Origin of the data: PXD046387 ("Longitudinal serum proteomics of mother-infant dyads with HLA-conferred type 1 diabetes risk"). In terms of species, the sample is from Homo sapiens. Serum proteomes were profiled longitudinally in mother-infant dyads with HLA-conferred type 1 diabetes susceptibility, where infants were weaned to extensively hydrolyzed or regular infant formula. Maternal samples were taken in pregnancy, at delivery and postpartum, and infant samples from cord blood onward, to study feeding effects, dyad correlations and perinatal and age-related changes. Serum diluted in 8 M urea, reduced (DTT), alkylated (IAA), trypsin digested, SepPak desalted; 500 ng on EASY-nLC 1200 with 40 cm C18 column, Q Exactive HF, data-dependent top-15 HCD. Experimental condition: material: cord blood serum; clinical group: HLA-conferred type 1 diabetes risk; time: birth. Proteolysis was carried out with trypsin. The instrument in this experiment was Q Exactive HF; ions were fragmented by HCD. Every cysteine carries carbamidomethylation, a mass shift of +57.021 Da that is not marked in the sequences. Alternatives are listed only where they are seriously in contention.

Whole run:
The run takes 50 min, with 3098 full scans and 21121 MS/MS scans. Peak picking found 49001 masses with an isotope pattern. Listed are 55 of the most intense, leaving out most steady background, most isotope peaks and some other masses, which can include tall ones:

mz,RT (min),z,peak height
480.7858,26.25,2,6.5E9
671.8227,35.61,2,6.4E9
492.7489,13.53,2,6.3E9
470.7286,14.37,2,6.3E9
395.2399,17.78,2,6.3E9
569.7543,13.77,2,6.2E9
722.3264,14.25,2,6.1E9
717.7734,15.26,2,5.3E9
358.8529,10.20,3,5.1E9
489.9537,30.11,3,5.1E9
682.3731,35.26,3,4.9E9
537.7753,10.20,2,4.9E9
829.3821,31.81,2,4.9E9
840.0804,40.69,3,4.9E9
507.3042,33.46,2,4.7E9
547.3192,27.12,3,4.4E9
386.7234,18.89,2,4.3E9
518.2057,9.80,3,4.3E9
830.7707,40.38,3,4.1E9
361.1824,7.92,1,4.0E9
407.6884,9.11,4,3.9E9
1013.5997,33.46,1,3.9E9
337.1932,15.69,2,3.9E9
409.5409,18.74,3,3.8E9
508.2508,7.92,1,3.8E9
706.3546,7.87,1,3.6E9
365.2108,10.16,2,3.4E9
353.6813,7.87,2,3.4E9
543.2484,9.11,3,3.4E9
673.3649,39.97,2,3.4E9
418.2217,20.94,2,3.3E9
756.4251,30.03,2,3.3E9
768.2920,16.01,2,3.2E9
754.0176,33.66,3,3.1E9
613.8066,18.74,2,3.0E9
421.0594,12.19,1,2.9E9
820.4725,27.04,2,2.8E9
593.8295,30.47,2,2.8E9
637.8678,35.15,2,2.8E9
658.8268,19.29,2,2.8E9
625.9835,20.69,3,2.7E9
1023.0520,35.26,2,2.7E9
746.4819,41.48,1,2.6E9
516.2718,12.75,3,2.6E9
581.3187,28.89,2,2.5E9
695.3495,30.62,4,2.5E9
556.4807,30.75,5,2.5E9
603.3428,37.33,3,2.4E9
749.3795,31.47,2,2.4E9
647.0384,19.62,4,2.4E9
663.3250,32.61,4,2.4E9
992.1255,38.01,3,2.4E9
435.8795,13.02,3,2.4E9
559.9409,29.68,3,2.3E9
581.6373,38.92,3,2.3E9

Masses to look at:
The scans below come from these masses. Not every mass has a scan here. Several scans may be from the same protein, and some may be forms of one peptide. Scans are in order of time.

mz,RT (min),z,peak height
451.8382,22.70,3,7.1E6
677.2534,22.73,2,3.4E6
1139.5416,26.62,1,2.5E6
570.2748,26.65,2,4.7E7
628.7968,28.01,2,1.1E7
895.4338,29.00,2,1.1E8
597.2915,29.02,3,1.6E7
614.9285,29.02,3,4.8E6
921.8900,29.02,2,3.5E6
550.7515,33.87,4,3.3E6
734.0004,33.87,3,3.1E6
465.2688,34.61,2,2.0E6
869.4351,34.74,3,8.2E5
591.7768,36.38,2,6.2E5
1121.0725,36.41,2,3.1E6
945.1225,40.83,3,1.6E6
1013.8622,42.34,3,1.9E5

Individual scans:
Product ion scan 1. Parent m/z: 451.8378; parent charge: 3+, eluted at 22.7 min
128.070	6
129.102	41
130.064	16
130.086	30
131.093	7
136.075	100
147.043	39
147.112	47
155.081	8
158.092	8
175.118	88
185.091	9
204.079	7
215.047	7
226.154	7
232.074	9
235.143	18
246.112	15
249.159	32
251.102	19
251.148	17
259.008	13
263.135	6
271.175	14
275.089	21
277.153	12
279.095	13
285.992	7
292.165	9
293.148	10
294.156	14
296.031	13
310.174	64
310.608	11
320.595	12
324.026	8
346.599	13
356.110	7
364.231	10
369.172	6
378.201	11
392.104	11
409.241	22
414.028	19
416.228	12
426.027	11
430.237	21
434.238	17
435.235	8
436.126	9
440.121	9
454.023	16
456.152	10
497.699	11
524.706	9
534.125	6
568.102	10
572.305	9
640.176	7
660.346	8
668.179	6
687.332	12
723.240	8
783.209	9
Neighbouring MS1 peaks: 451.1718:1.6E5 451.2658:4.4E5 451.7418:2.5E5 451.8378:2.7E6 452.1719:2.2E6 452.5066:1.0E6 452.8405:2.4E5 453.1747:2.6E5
Fragment matches: 136.075 -> immonium Y; 310.174 -> y2+; 147.112 -> y1+; 129.102 -> y1-H2O+; 130.086 -> y1-NH3+; 409.241 -> y3+; 414.028 -> b3+; 687.332 -> y5+; 293.148 -> y2-NH3+; 568.102 -> b5+; 292.165 -> y2-H2O+; 572.305 -> y4+; 232.074 -> b2+; 204.079 -> a2+; 369.172 -> internal PGVD
Match: ACEPGVDYVYK with an iron(III) ion in place of three protons (+52.911 Da); the site is not settled [0.90]
From: Complement C3 (C3, P01024)

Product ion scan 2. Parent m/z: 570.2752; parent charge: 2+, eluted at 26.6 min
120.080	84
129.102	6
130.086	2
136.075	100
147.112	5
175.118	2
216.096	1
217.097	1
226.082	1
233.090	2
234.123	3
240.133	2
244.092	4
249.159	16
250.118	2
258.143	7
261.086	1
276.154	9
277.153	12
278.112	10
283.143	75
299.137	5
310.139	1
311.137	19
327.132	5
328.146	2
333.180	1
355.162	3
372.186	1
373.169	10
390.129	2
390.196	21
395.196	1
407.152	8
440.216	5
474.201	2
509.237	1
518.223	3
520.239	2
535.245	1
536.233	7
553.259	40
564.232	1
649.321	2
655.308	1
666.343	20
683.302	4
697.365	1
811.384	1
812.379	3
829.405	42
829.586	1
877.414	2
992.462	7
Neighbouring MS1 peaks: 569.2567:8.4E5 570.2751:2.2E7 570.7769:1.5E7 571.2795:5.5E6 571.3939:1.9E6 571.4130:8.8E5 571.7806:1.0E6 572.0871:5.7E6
Fragment matches: 136.075 -> immonium Y; 120.080 -> immonium F; 283.143 -> a2+; 829.405 -> y6+; 553.259 -> y4+; 390.196 -> y3+; 666.343 -> y5+; 311.137 -> b2+; 249.159 -> internal YI-CO; 277.153 -> internal YI; 373.169 -> y3-NH3+; 278.112 -> internal YN; 276.154 -> y2+; 407.152 -> internal YNE; 258.143 -> y2-H2O+; 992.462 -> y7+; 536.233 -> y4-NH3+; 129.102 -> y1-H2O+; 299.137 -> internal YY-CO; 147.112 -> y1+; 327.132 -> internal YY; 440.216 -> internal YYI; 244.092 -> internal NE; 812.379 -> y6-NH3+; 130.086 -> y1-NH3+; 474.201 -> b3+; 520.239 -> internal IYNE; 250.118 -> internal YN-CO; 649.321 -> y5-NH3+; 216.096 -> internal NE-CO; 372.186 -> y3-H2O+; 535.245 -> y4-H2O+; 226.082 -> internal NE-H2O
Match: FYYIYNEK [0.99]
From: Complement C3 (C3, P01024)

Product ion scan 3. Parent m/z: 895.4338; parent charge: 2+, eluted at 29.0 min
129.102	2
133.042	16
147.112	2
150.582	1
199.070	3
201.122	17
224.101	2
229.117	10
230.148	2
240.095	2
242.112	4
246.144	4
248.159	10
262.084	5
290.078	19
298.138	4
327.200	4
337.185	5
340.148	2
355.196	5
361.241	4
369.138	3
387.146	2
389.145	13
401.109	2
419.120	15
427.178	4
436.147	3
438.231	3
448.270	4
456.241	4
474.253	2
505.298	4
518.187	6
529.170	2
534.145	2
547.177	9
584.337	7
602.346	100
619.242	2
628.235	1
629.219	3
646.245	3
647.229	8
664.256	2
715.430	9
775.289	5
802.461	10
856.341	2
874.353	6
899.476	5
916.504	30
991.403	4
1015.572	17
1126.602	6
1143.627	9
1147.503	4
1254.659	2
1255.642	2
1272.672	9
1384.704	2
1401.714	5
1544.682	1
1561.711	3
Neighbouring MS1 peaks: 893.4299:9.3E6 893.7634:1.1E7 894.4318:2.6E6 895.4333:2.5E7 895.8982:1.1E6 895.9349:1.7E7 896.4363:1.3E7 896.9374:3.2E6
Fragment matches: 602.346 -> y6+; 916.504 -> y9+; 290.078 -> internal CE; 201.122 -> a2+; 1015.572 -> y10+; 133.042 -> immonium C(cam); 419.120 -> internal CEE; 389.145 -> b3+; 229.117 -> b2+; 248.159 -> y2+; 802.461 -> y8+; 547.177 -> internal CEEQ; 1272.672 -> y12+; 1143.627 -> y11+; 715.430 -> y7+; 647.229 -> b5+; 584.337 -> y6-H2O+; 874.353 -> b7+; 1126.602 -> y11-NH3+; 518.187 -> b4+; 1401.714 -> y13+; 262.084 -> internal CE-CO; 355.196 -> internal SLPG; 775.289 -> b6+; 899.476 -> y9-NH3+; 456.241 -> internal PGSIT; 361.241 -> y3+; 242.112 -> internal PGS; 505.298 -> y5+; 448.270 -> y4+; 369.138 -> internal EEQ-H2O; 629.219 -> b5-H2O+; 401.109 -> internal CEE-H2O; 147.112 -> y1+; 1254.659 -> y12-H2O+; 1255.642 -> y12-NH3+; 387.146 -> internal EEQ; 230.148 -> y2-H2O+; 856.341 -> b7-H2O+; 129.102 -> y1-H2O+; 224.101 -> internal PGS-H2O
Match: DICEEQVNSLPGSITK [0.99]
From: Complement C3 (C3, P01024)

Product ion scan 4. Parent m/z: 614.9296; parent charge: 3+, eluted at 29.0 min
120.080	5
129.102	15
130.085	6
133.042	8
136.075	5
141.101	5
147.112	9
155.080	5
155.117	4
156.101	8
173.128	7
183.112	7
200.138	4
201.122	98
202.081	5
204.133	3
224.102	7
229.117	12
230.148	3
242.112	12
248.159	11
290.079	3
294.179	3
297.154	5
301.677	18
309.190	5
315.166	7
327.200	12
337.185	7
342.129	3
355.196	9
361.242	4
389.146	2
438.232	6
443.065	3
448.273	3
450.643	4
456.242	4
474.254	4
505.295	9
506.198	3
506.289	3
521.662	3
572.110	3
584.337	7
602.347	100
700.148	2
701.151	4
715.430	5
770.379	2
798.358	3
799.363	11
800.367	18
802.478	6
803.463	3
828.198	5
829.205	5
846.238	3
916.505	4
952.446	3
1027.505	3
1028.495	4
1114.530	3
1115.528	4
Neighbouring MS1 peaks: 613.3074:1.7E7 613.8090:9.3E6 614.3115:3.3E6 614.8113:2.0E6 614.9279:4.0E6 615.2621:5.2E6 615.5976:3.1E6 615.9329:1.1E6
Against scan 3, the neutral mass is about 52.91 Da heavier. The peaks in common include that scan's y1+, y2+, y3+, y4+, y5+, y6+, y7+ and y9+. Shifted by that mass: that scan's b5+ to 700.148, b6+ to 828.198.
Fragment matches: 602.347 -> y6+; 201.122 -> a2+; 301.677 -> y6++; 129.102 -> y1-H2O+; 242.112 -> internal PGS; 229.117 -> b2+; 248.159 -> y2+; 355.196 -> internal SLPG; 147.112 -> y1+; 505.295 -> y5+; 133.042 -> immonium C(cam); 224.102 -> internal PGS-H2O; 584.337 -> y6-H2O+; 315.166 -> internal NSL; 130.085 -> y1-NH3+; 715.430 -> y7+; 297.154 -> internal NSL-H2O; 155.080 -> internal PG; 202.081 -> internal NS; 828.198 -> b6+; 456.242 -> internal PGSIT; 916.505 -> y9+; 361.242 -> y3+; 448.273 -> y4+; 230.148 -> y2-H2O+; 700.148 -> b5+; 389.146 -> b3+
Match: DICEEQVNSLPGSITK plus an iron(III) ion in place of three protons (+52.911 Da), site not determined [0.90]
From: Complement C3 (C3, P01024)

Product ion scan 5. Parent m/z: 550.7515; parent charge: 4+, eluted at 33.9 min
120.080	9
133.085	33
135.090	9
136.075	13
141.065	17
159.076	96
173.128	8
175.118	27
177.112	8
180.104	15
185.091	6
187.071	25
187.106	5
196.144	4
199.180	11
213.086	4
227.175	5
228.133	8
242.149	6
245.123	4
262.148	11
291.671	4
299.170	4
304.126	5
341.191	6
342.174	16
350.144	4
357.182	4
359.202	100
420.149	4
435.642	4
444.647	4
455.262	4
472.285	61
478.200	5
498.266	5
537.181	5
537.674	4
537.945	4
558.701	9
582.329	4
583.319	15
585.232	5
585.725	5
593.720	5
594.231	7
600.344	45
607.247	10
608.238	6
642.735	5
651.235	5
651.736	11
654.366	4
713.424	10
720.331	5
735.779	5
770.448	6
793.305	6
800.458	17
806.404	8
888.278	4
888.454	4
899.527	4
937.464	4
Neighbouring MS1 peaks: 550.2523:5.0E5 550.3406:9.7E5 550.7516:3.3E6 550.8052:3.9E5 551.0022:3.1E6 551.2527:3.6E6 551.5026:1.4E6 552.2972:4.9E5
Fragment matches: 359.202 -> y3+; 159.076 -> a2+; 472.285 -> y4+; 600.344 -> y5+; 175.118 -> y1+; 187.071 -> b2+; 800.458 -> y7+; 342.174 -> y3-NH3+; 180.104 -> y3++; 583.319 -> y5-NH3+; 262.148 -> y2+; 713.424 -> y6+; 228.133 -> y4-NH3++; 242.149 -> internal LQ; 341.191 -> y3-H2O+; 185.091 -> internal PS; 651.235 -> b11++; 187.106 -> internal VS; 537.181 -> b9++; 593.720 -> b10++; 478.200 -> internal PDHQ; 582.329 -> y5-H2O+; 455.262 -> y4-NH3+; 213.086 -> internal PD; 291.671 -> y5-H2O++; 350.144 -> internal PDH; 245.123 -> y2-NH3+; 899.527 -> y8+
Match: DAPDHQELNLDVSLQLPSR and an iron(III) ion in place of three protons (+52.911 Da), position not fixed by the fragments [0.90]
From: Complement C3 (C3, P01024)

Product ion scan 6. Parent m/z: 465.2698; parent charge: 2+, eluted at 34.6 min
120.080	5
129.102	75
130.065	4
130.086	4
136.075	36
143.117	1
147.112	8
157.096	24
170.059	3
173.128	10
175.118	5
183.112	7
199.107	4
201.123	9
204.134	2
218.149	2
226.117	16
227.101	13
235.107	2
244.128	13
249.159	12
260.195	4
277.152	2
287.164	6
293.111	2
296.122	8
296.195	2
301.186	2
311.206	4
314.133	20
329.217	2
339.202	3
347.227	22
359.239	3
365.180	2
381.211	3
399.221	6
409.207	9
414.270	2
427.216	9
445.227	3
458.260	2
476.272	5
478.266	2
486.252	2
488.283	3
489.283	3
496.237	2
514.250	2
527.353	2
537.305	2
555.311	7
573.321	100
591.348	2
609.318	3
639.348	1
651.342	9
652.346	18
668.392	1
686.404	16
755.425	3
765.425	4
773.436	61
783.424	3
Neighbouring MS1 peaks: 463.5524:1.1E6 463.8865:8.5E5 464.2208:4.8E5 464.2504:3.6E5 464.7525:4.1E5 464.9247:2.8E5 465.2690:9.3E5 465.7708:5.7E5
Fragment matches: 573.321 -> y5+; 129.102 -> a1+; 773.436 -> y7+; 157.096 -> b1+; 347.227 -> y3+; 314.133 -> internal PES; 226.117 -> b2-H2O+; 686.404 -> y6+; 227.101 -> internal PE; 244.128 -> b2+; 173.128 -> internal SL-CO; 427.216 -> internal SLPE; 201.123 -> internal SL; 147.112 -> y1+; 296.122 -> internal PES-H2O; 555.311 -> y5-H2O+; 183.112 -> internal SL-H2O; 287.164 -> y5++; 476.272 -> y4+; 199.107 -> internal PE-CO; 130.086 -> y1-NH3+; 260.195 -> y2+; 339.202 -> b3-H2O+; 783.424 -> b7+; 755.425 -> y7-H2O+; 458.260 -> y4-H2O+; 329.217 -> a3+; 668.392 -> y6-H2O+
Match: [Carbamyl]-ISLPESLK [0.85] / other [0.15]
From: Complement C3 (C3, P01024) (or a close relative)

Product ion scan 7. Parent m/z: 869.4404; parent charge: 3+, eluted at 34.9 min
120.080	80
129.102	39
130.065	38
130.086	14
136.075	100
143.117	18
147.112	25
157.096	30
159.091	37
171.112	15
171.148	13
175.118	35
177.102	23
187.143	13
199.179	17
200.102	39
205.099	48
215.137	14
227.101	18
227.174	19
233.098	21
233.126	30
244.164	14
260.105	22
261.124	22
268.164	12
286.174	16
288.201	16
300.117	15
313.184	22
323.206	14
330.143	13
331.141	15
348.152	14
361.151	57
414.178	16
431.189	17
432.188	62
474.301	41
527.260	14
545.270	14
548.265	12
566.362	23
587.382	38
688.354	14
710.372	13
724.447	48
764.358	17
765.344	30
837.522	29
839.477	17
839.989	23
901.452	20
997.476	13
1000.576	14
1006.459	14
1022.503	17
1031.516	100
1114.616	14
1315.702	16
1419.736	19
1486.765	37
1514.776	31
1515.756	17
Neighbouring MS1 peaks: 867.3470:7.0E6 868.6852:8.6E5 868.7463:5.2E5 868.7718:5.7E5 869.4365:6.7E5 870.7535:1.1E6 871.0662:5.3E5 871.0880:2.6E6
Fragment matches: 1031.516 -> y18++; 136.075 -> immonium Y; 432.188 -> b4+; 361.151 -> b3+; 205.099 -> a2+; 724.447 -> y6+; 474.301 -> y4+; 200.102 -> internal QA; 129.102 -> internal VG-CO; 587.382 -> y5+; 1486.765 -> y13+; 175.118 -> y1+; 157.096 -> internal VG; 837.522 -> y7+; 260.105 -> internal MQ; 313.184 -> internal QAL; 233.098 -> b2+; 901.452 -> y16++; 1022.503 -> y18-H2O++; 414.178 -> b4-H2O+; 288.201 -> y2+; 1315.702 -> y11+; 331.141 -> internal MQA; 1000.576 -> y8+; 1114.616 -> y9+; 527.260 -> b5-H2O+; 545.270 -> b5+
Match: TMQALPYS[Formyl]TVGNSNNYLHLSVLR [0.65] / TMQALPYST[Formyl]VGNSNNYLHLSVLR [0.25]
Positional isomers that this scan does not fully resolve.
From: Complement C3 (C3, P01024)

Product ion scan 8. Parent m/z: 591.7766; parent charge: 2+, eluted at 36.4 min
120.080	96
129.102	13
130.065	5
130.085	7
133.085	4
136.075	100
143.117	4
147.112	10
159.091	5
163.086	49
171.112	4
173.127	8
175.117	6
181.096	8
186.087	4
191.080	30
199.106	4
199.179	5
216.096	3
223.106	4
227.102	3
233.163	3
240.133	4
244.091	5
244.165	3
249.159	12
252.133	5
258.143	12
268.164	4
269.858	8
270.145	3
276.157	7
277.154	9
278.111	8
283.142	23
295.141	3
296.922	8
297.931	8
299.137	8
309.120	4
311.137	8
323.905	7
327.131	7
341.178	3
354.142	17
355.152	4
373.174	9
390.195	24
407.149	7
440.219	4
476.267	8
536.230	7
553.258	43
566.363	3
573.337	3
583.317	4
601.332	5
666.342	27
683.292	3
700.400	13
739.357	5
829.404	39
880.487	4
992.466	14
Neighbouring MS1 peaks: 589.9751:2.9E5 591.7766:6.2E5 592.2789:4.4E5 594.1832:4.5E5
Compared with scan 2, the neutral mass is about 43.00 Da heavier. Recurring here: that scan's y1+, y2+, y3+, y4+, y5+, y6+ and y7+. Moved by the same mass: that scan's b2+ to 354.142.
Fragment matches: 136.075 -> immonium Y; 120.080 -> immonium F; 163.086 -> a1+; 553.258 -> y4+; 829.404 -> y6+; 191.080 -> b1+; 666.342 -> y5+; 390.195 -> y3+; 354.142 -> b2+; 992.466 -> y7+; 129.102 -> y1-H2O+; 249.159 -> internal YI-CO; 258.143 -> y2-H2O+; 147.112 -> y1+; 277.154 -> internal YI; 373.174 -> y3-NH3+; 278.111 -> internal YN; 299.137 -> internal YY-CO; 276.157 -> y2+; 536.230 -> y4-NH3+; 327.131 -> internal YY; 130.085 -> y1-NH3+; 244.091 -> internal NE; 440.219 -> internal YYI; 216.096 -> internal NE-CO
Match: [Carbamyl]-FYYIYNEK [0.85] / other [0.15]
From: Complement C3 (C3, P01024)

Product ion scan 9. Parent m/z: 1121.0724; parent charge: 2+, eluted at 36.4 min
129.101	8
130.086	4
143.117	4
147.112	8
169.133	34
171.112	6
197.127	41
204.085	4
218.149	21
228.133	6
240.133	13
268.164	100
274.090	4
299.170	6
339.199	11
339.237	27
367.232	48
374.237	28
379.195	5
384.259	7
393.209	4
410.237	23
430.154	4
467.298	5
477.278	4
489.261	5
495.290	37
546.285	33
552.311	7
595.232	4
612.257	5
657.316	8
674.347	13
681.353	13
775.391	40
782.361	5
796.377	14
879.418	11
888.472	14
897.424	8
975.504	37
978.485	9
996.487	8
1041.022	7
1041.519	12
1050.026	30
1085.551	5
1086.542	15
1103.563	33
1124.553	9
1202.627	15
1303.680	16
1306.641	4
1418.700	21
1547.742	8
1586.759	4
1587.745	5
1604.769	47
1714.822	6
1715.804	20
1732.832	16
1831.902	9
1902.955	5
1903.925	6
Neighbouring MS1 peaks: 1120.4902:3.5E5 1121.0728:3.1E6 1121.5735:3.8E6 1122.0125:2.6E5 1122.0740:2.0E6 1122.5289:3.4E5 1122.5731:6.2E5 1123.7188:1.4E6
Fragment matches: 268.164 -> internal PVA; 367.232 -> internal PVAV; 1604.769 -> y16+; 197.127 -> internal PV; 775.391 -> y8+; 975.504 -> y10+; 495.290 -> internal PVAVQ; 169.133 -> internal PV-CO; 546.285 -> y6+; 1103.563 -> y11+; 1050.026 -> y21++; 374.237 -> y4+; 410.237 -> b4+; 1418.700 -> y14+; 218.149 -> y2+; 1715.804 -> y17-NH3+; 1732.832 -> y17+; 1303.680 -> y13+; 1202.627 -> y12+; 1086.542 -> y11-NH3+; 888.472 -> y9+; 674.347 -> y7+; 240.133 -> b2+; 1041.519 -> y21-NH3++; 339.199 -> b3+; 1831.902 -> y18+; 657.316 -> y7-NH3+; 147.112 -> y1+; 1547.742 -> y15+; 129.101 -> y1-H2O+; 1041.022 -> y21-H2O++; 552.311 -> internal PVAVQG; 299.170 -> internal AVQ; 171.112 -> internal VA; 1714.822 -> y17-H2O+; 228.133 -> internal VQ; 1587.745 -> y16-NH3+; 489.261 -> y5+; 1085.551 -> y11-H2O+; 130.086 -> y1-NH3+; 1586.759 -> y16-H2O+; 143.117 -> internal VA-CO; 430.154 -> internal QGED
Match: [Carbamyl]-VPVAVQGEDTVQSLTQGDGVAK [0.45] / other [0.55]
From: Complement C3 (C3, P01024), if the peptide is right

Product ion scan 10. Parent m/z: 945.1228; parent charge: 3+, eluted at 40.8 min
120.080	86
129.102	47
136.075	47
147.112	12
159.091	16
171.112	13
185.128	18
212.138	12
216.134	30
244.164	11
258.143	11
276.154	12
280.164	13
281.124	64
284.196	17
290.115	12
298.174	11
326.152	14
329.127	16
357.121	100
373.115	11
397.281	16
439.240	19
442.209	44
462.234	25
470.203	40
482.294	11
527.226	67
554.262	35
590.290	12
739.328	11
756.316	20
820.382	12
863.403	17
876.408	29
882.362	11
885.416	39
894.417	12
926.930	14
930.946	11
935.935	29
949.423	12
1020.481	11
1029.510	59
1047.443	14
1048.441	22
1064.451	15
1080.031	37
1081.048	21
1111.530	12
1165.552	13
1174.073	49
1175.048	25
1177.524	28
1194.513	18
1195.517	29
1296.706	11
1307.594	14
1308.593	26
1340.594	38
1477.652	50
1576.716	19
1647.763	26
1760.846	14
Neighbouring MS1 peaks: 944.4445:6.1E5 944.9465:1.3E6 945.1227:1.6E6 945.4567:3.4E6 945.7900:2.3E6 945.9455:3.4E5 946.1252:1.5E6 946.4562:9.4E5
Fragment matches: 357.121 -> b3-NH3+; 527.226 -> b5-NH3+; 1029.510 -> y17++; 1477.652 -> y11+; 1174.073 -> y20++; 136.075 -> immonium Y; 129.102 -> y1-H2O+; 470.203 -> b4-NH3+; 1340.594 -> y10+; 1080.031 -> y18++; 1177.524 -> y9+; 1647.763 -> y13+; 462.234 -> y3+; 1576.716 -> y12+; 185.128 -> internal IA; 284.196 -> internal VIA; 159.091 -> immonium W; 1064.451 -> y8+; 1760.846 -> y14+; 1165.552 -> y20-NH3++; 280.164 -> internal PTV-H2O; 171.112 -> internal IG; 820.382 -> y6+; 949.423 -> y7+; 147.112 -> y1+; 290.115 -> internal GMT; 276.154 -> y2+; 590.290 -> y4+; 739.328 -> y11++; 258.143 -> y2-H2O+; 482.294 -> internal PTVIA; 298.174 -> internal PTV
Match: QNMIGMTPTVIAVHYLDETEQWEK [0.99]
From: Complement C3 (C3, P01024)

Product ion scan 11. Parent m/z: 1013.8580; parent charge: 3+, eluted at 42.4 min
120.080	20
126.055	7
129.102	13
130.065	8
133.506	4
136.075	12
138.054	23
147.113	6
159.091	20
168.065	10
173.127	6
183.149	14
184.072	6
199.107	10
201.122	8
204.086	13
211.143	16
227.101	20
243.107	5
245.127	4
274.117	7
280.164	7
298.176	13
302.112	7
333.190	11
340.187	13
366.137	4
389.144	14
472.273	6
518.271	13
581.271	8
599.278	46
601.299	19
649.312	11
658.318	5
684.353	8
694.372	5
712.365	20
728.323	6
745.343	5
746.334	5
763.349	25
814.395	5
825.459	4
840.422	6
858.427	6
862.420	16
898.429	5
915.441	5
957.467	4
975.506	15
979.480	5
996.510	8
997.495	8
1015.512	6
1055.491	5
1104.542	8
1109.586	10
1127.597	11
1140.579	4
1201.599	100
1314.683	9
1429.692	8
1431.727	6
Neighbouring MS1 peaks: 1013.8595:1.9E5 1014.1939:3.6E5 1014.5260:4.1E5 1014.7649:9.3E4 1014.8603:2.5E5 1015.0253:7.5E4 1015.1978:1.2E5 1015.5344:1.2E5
Fragment matches: 1201.599 -> y10+; 599.278 -> b6-H2O+; 763.349 -> y6+; 712.365 -> internal PLSWDI; 227.101 -> internal PE; 159.091 -> immonium W; 601.299 -> y10++; 862.420 -> y7+; 211.143 -> internal LP; 975.506 -> y8+; 183.149 -> internal LP-CO; 389.144 -> internal SWD; 518.271 -> y4+; 298.176 -> internal PLS; 129.102 -> y1-H2O+; 340.187 -> internal IPE; 333.190 -> y2+; 1127.597 -> b11+; 649.312 -> y5+; 199.107 -> internal PE-CO; 1109.586 -> b11-H2O+; 1314.683 -> y11+; 201.122 -> b2+; 1104.542 -> y9+; 997.495 -> b10-NH3+; 1429.692 -> y12+; 996.510 -> b10-H2O+; 274.117 -> internal SW; 280.164 -> internal PLS-H2O; 302.112 -> internal WD; 173.127 -> a2+; 858.427 -> b8+; 728.323 -> b7-NH3+; 840.422 -> b8-H2O+; 147.113 -> y1+; 898.429 -> b9-NH3+; 915.441 -> b9+; 745.343 -> b7+; 746.334 -> y6-NH3+; 243.107 -> internal QN
Match: SLSSQNQLGVLPLSWDIPELVNMGQWK [0.99]
From: Complement C3 (C3, P01024)

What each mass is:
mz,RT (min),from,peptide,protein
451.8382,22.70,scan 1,"ACEPGVDYVYK, carrying an iron(III) ion in place of three protons (+52.911 Da) at an undetermined site",C3
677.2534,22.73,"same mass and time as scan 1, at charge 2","ACEPGVDYVYK, carrying an iron(III) ion in place of three protons (+52.911 Da) at an undetermined site",C3
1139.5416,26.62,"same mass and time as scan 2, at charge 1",FYYIYNEK,C3
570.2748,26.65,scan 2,FYYIYNEK,C3
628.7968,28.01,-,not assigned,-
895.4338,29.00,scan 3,DICEEQVNSLPGSITK,C3
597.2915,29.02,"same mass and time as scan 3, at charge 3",DICEEQVNSLPGSITK,C3
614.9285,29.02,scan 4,"DICEEQVNSLPGSITK plus an iron(III) ion in place of three protons (+52.911 Da), site not determined",C3
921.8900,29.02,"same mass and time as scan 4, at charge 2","DICEEQVNSLPGSITK and an iron(III) ion in place of three protons (+52.911 Da), position not fixed by the fragments",C3
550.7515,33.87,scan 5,DAPDHQELNLDVSLQLPSR with an iron(III) ion in place of three protons (+52.911 Da) (unlocalised),C3
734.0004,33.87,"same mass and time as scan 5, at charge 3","DAPDHQELNLDVSLQLPSR and an iron(III) ion in place of three protons (+52.911 Da), position not fixed by the fragments",C3
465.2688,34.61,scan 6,[Carbamyl]-ISLPESLK,C3 (or a close relative)
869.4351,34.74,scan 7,TMQALPYS[Formyl]TVGNSNNYLHLSVLR (site uncertain),C3
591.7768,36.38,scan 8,[Carbamyl]-FYYIYNEK,C3
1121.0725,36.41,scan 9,[Carbamyl]-VPVAVQGEDTVQSLTQGDGVAK (only a guess),"C3, if the peptide is right"
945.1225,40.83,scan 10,QNMIGMTPTVIAVHYLDETEQWEK,C3
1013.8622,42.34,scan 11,SLSSQNQLGVLPLSWDIPELVNMGQWK,C3

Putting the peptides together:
- Scans 1, 2, 3, 4, 5, 6, 7, 8, 10 and 11: 8 peptides of Complement C3 (C3, P01024). These scans cover residues 179-205, 242-249, 282-289, 440-462, 1013-1036, 1156-1171, 1285-1303 and 1536-1546 of its 1663 residues. 1 of the peptides could also come from a close relative. Scan 9 may belong here too.